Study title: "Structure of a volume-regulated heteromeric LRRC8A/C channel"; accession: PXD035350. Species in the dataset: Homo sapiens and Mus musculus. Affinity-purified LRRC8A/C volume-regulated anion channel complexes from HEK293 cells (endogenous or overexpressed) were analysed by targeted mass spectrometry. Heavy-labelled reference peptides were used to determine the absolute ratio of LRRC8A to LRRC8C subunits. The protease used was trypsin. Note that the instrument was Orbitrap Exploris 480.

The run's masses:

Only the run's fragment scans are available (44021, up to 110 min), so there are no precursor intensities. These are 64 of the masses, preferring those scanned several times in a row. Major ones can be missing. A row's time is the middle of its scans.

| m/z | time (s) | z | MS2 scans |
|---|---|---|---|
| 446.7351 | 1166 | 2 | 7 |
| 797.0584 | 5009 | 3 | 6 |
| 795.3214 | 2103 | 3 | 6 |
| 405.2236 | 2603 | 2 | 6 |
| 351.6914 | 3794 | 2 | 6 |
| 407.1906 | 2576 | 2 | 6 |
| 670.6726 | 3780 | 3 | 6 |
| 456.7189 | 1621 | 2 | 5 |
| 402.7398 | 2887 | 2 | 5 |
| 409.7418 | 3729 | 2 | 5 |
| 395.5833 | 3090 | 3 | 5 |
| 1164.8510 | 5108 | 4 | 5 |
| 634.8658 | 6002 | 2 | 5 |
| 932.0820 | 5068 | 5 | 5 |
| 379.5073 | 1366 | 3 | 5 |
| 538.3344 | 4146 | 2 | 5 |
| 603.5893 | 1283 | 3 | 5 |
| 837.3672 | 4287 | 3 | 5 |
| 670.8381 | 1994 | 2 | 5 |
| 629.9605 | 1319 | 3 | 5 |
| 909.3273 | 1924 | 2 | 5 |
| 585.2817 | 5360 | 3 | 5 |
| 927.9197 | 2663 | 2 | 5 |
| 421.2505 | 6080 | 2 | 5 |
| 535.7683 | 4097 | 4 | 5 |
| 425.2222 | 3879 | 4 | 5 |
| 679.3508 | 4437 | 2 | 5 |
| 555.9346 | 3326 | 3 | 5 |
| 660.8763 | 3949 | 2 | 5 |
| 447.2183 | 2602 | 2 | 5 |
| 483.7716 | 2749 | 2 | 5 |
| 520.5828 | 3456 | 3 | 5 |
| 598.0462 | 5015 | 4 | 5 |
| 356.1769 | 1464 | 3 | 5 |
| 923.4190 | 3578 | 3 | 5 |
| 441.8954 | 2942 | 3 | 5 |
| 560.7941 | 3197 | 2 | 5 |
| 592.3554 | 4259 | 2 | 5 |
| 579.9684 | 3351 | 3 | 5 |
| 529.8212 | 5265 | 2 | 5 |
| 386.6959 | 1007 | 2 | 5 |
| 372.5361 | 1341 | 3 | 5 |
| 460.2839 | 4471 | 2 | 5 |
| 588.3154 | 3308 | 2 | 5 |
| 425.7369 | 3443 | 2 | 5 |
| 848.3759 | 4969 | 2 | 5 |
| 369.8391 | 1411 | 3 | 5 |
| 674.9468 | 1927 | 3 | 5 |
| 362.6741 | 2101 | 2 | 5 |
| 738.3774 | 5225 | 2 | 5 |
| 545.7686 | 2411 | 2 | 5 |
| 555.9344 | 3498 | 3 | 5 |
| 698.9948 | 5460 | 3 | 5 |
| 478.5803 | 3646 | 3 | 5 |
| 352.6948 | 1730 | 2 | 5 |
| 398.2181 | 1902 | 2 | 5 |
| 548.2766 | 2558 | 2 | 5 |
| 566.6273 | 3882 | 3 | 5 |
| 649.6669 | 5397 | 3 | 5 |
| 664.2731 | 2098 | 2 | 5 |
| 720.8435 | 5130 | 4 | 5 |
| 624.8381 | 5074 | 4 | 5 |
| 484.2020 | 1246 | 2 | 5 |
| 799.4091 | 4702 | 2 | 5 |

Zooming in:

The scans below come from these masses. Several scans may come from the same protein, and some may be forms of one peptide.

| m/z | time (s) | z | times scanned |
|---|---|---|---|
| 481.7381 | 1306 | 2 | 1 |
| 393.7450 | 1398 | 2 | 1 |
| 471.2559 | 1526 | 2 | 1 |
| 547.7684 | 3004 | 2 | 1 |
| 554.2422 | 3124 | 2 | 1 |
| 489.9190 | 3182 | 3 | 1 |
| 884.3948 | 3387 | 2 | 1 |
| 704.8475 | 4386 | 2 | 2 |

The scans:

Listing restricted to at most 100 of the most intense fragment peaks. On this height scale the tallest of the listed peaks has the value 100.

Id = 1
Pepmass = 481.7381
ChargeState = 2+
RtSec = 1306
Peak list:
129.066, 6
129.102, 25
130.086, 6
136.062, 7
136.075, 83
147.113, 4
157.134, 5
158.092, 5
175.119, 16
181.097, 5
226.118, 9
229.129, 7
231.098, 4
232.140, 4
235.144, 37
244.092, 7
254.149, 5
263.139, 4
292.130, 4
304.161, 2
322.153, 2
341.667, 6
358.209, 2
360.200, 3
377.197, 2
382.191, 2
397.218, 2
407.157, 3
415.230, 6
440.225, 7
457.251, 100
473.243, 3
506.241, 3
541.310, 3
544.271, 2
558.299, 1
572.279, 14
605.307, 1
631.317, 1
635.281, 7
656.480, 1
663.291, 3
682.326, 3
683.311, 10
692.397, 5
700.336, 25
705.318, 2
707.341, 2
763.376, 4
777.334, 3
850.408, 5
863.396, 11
Sequences that fit:
1. VYQDPQGR 99%
Protein: DNA damage-binding protein 1 (DDB1, Q16531)
Labelled peaks: 175.119 (y1+), 232.140 (y2+), 360.200 (y3+), 457.251 (y4+), 229.129 (y4++), 572.279 (y5+), 700.336 (y6+), 863.396 (y7+), 263.139 (b2+), 158.092 (y1-NH3+), 440.225 (y4-NH3+), 682.326 (y6-H2O+), 683.311 (y6-NH3+), 341.667 (y6-H2O++), 235.144 (a2+), 226.118 (internal PQ), 244.092 (internal QD), 292.130 (internal YQ), 407.157 (internal YQD), 136.075 (Imm-Y)

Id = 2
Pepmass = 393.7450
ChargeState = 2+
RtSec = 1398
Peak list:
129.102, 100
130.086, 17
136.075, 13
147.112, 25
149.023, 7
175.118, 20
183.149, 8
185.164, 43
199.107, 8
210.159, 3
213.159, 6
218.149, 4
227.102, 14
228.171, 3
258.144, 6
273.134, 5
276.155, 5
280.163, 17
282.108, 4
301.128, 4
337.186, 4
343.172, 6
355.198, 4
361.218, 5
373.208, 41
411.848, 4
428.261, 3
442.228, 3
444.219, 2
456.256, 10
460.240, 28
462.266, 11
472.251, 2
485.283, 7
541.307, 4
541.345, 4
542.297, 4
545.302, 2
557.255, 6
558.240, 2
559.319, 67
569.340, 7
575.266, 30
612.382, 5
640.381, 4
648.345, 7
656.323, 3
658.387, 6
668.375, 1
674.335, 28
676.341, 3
Sequences that fit:
1. KVPTVSR 85%
Labelled peaks: 175.118 (y1+), 361.218 (y3+), 462.266 (y4+), 559.319 (y5+), 280.163 (y5++), 658.387 (y6+), 228.171 (b2+), 541.307 (y5-H2O+), 542.297 (y5-NH3+), 640.381 (y6-H2O+), 210.159 (b2-H2O+)

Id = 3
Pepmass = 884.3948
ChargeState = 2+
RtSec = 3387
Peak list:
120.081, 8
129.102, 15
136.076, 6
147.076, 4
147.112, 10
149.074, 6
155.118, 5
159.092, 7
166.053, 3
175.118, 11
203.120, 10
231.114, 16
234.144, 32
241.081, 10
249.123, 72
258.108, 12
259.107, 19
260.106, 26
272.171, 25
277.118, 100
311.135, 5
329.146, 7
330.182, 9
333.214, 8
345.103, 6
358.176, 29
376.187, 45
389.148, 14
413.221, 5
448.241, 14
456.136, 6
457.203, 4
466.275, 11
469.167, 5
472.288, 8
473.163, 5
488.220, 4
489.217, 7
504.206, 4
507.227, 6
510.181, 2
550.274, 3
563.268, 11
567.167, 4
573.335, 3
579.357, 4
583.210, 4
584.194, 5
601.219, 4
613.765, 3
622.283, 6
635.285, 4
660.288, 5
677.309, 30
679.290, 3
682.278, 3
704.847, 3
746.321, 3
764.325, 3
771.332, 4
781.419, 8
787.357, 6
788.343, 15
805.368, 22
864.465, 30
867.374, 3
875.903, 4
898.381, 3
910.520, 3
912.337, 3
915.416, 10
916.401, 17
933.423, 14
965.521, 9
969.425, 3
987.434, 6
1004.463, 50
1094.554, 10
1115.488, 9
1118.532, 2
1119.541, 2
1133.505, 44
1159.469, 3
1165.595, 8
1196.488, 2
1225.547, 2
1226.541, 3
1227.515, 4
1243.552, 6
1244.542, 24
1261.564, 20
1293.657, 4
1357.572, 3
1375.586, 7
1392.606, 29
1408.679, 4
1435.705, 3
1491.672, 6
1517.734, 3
Sequences that fit:
1. EFVMQEAQQNDDVSK 99%
Protein: Serine/threonine-protein phosphatase 4 regulatory subunit 3A (PPP4R3A, Q6IN85)
Labelled peaks: 147.112 (y1+), 234.144 (y2+), 333.214 (y3+), 448.241 (y4+), 563.268 (y5+), 677.309 (y6+), 805.368 (y7+), 933.423 (y8+), 1004.463 (y9+), 1133.505 (y10+), 1261.564 (y11+), 1392.606 (y12+), 1491.672 (y13+), 277.118 (b2+), 376.187 (b3+), 507.227 (b4+), 635.285 (b5+), 764.325 (b6+), 129.102 (y1-H2O+), 660.288 (y6-NH3+), 787.357 (y7-H2O+), 788.343 (y7-NH3+), 915.416 (y8-H2O+), 916.401 (y8-NH3+), 987.434 (y9-NH3+), 1115.488 (y10-H2O+), 1243.552 (y11-H2O+), 1244.542 (y11-NH3+), 622.283 (y11-H2O++), 1375.586 (y12-NH3+), 259.107 (b2-H2O+), 358.176 (b3-H2O+), 489.217 (b4-H2O+), 746.321 (b6-H2O+), 249.123 (a2+), 203.120 (internal VM-CO), 231.114 (internal VM), 258.108 (internal QE), 260.106 (internal MQ), 311.135 (internal QEA-H2O), 329.146 (internal QEA), 345.103 (internal NDD), 389.148 (internal MQE), 457.203 (internal QEAQ), 473.163 (internal QNDD), 488.220 (internal VMQE), 120.081 (Imm-F)

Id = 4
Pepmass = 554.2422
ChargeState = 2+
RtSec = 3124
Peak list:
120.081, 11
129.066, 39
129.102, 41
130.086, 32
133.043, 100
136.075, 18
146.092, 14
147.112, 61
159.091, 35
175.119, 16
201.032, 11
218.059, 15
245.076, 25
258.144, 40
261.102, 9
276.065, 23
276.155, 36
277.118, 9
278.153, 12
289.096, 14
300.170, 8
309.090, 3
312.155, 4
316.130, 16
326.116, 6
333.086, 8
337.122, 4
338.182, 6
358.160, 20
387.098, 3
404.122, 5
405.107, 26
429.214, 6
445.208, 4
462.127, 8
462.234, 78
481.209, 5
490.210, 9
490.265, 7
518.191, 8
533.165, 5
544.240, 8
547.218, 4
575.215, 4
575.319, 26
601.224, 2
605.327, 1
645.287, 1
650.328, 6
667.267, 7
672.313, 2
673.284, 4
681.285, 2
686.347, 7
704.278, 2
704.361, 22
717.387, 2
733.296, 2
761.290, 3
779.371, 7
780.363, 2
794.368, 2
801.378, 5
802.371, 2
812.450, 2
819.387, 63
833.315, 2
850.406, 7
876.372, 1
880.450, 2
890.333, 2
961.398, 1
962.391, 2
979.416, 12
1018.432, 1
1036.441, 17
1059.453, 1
Sequences that fit:
1. AGC(+57.02)DEIWEK 99%
Protein: Serine/threonine-protein phosphatase 4 regulatory subunit 3A (PPP4R3A, Q6IN85) (or a close relative)
Labelled peaks: 147.112 (y1+), 276.155 (y2+), 462.234 (y3+), 575.319 (y4+), 704.361 (y5+), 819.387 (y6+), 979.416 (y7+), 490.210 (y7++), 1036.441 (y8+), 129.066 (b2+), 289.096 (b3+), 404.122 (b4+), 533.165 (b5+), 129.102 (y1-H2O+), 130.086 (y1-NH3+), 258.144 (y2-H2O+), 445.208 (y3-NH3+), 686.347 (y5-H2O+), 801.378 (y6-H2O+), 961.398 (y7-H2O+), 962.391 (y7-NH3+), 481.209 (y7-H2O++), 1018.432 (y8-H2O+), 261.102 (a3+), 218.059 (internal GC(+57.02)), 245.076 (internal DE), 276.065 (internal C(+57.02)D), 300.170 (internal IW), 316.130 (internal WE), 333.086 (internal GC(+57.02)D), 358.160 (internal DEI), 387.098 (internal C(+57.02)DE-H2O), 405.107 (internal C(+57.02)DE), 429.214 (internal EIW), 462.127 (internal GC(+57.02)DE), 518.191 (internal C(+57.02)DEI), 544.240 (internal DEIW), 133.043 (Imm-C(cam)), 159.091 (Imm-W)

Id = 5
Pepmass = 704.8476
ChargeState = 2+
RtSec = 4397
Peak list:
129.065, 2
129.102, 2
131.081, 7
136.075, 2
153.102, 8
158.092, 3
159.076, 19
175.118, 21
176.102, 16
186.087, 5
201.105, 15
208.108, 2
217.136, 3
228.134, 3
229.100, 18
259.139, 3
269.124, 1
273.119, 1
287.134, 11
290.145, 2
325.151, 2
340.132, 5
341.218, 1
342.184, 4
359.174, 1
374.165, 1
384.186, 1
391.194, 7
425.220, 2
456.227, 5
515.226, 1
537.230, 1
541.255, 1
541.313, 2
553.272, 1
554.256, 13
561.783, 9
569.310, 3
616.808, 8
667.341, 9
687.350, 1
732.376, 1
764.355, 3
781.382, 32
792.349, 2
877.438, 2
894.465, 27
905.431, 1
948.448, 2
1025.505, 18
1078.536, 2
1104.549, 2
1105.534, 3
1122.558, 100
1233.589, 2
Sequences that fit:
1. TGQPMINLYTDR 99%
Protein: RNA-binding protein FUS (FUS, P35637)
Labelled peaks: 175.118 (y1+), 290.145 (y2+), 391.194 (y3+), 554.256 (y4+), 667.341 (y5+), 781.382 (y6+), 894.465 (y7+), 1025.505 (y8+), 1122.558 (y9+), 561.783 (y9++), 159.076 (b2+), 287.134 (b3+), 384.186 (b4+), 515.226 (b5+), 158.092 (y1-NH3+), 273.119 (y2-NH3+), 374.165 (y3-NH3+), 537.230 (y4-NH3+), 764.355 (y6-NH3+), 877.438 (y7-NH3+), 1104.549 (y9-H2O+), 1105.534 (y9-NH3+), 553.272 (y9-NH3++), 1233.589 (y10-NH3+), 616.808 (y10-H2O++), 269.124 (b3-H2O+), 131.081 (a2+), 259.139 (a3+), 186.087 (internal GQ), 201.105 (internal PM-CO), 228.134 (internal IN), 229.100 (internal PM), 341.218 (internal INL), 342.184 (internal PMI), 359.174 (internal MIN), 456.227 (internal PMIN), 569.310 (internal PMINL), 732.376 (internal PMINLY), 136.075 (Imm-Y)

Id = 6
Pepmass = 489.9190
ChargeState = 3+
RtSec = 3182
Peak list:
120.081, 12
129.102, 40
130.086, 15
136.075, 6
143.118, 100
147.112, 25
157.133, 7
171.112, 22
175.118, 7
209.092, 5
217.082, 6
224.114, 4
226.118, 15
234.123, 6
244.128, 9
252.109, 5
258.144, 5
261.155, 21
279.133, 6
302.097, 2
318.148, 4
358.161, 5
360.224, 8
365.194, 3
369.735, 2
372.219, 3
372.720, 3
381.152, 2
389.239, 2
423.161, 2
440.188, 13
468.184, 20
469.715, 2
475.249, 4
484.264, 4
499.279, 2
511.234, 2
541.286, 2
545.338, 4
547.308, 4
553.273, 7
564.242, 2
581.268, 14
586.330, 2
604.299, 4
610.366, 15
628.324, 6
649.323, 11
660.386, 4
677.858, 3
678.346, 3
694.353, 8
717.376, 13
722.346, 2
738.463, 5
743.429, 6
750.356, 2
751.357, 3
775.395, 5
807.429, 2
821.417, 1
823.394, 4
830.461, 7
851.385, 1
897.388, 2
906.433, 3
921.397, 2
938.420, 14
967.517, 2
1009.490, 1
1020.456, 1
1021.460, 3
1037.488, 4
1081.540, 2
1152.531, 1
Sequences that fit:
1. AVSENHILEDVNK 99%
Protein: Catenin alpha-1 (CTNNA1, P35221)
Labelled peaks: 147.112 (y1+), 261.155 (y2+), 360.224 (y3+), 475.249 (y4+), 604.299 (y5+), 717.376 (y6+), 830.461 (y7+), 967.517 (y8+), 484.264 (y8++), 541.286 (y9++), 649.323 (y11++), 171.112 (b2+), 258.144 (b3+), 129.102 (y1-H2O+), 130.086 (y1-NH3+), 244.128 (y2-NH3+), 143.118 (a2+), 217.082 (internal SE), 224.114 (internal NH-CO), 252.109 (internal NH), 358.161 (internal LED), 365.194 (internal NHI), 381.152 (internal ENH), 468.184 (internal SENH)

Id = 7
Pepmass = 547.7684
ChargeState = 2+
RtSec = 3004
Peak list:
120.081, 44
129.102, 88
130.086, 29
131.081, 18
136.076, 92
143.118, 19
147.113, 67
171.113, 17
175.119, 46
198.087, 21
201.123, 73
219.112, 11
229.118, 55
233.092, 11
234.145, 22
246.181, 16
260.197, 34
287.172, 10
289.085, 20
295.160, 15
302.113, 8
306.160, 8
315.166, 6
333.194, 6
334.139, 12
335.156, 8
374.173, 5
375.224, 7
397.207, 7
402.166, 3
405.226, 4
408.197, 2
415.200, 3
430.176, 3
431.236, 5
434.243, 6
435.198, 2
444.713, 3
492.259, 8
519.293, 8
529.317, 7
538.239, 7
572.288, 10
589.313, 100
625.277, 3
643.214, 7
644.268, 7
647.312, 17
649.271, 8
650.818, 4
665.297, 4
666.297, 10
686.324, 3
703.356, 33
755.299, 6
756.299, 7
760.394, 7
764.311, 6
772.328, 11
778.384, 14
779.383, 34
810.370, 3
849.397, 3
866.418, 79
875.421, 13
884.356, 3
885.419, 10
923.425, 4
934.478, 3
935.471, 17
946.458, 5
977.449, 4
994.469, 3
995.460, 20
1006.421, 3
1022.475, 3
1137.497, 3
Sequences that fit:
1. VEYNPSMVR 99%
Protein: Serine/threonine-protein phosphatase 4 regulatory subunit 3A (PPP4R3A, Q6IN85)
Labelled peaks: 175.119 (y1+), 405.226 (y3+), 492.259 (y4+), 589.313 (y5+), 295.160 (y5++), 703.356 (y6+), 866.418 (y7+), 995.460 (y8+), 229.118 (b2+), 572.288 (y5-NH3+), 686.324 (y6-NH3+), 849.397 (y7-NH3+), 977.449 (y8-H2O+), 374.173 (b3-H2O+), 201.123 (a2+), 415.200 (internal PSMV), 430.176 (internal NPSM), 136.076 (Imm-Y)

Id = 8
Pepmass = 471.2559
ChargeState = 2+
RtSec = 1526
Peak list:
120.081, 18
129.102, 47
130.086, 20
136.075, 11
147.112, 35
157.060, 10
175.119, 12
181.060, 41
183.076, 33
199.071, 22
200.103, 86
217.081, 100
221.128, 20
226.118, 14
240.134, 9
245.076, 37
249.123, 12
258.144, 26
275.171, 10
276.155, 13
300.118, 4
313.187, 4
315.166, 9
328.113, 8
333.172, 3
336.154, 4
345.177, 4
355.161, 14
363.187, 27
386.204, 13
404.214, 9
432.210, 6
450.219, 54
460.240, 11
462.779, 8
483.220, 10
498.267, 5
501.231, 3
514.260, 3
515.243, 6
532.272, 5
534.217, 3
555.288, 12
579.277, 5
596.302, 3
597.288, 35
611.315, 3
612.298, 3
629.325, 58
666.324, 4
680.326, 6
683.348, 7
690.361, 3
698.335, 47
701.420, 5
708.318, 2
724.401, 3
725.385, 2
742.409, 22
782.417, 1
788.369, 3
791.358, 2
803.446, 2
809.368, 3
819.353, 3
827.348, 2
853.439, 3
Sequences that fit:
1. AQLPQEQK 99%
Protein: Catenin alpha-1 (CTNNA1, P35221)
Labelled peaks: 147.112 (y1+), 275.171 (y2+), 404.214 (y3+), 532.272 (y4+), 629.325 (y5+), 315.166 (y5++), 742.409 (y6+), 200.103 (b2+), 313.187 (b3+), 129.102 (y1-H2O+), 130.086 (y1-NH3+), 258.144 (y2-NH3+), 386.204 (y3-H2O+), 514.260 (y4-H2O+), 515.243 (y4-NH3+), 611.315 (y5-H2O+), 612.298 (y5-NH3+), 724.401 (y6-H2O+), 725.385 (y6-NH3+), 853.439 (y7-NH3+), 183.076 (b2-NH3+), 355.161 (internal PQE), 483.220 (internal PQEQ)

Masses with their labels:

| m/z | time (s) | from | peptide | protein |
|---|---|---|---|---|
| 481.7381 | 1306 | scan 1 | VYQDPQGR | DDB1 |
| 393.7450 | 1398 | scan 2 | KVPTVSR | - |
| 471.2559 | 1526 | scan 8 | AQLPQEQK | CTNNA1 |
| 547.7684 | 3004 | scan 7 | VEYNPSMVR | PPP4R3A |
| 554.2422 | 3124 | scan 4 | AGC(+57.02)DEIWEK | PPP4R3A (or a close relative) |
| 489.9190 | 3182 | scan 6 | AVSENHILEDVNK | CTNNA1 |
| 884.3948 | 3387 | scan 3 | EFVMQEAQQNDDVSK | PPP4R3A |
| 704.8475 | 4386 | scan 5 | TGQPMINLYTDR | FUS |

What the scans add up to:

- Scans 3, 4 and 7: 3 peptides of Serine/threonine-protein phosphatase 4 regulatory subunit 3A (PPP4R3A, Q6IN85). These scans cover residues 88-96 and 389-412 of its 833 residues. 1 of the peptides could also come from a close relative.
- Scans 6 and 8: 2 peptides of Catenin alpha-1 (CTNNA1, P35221). These scans cover residues 513-525 and 674-681 of its 906 residues.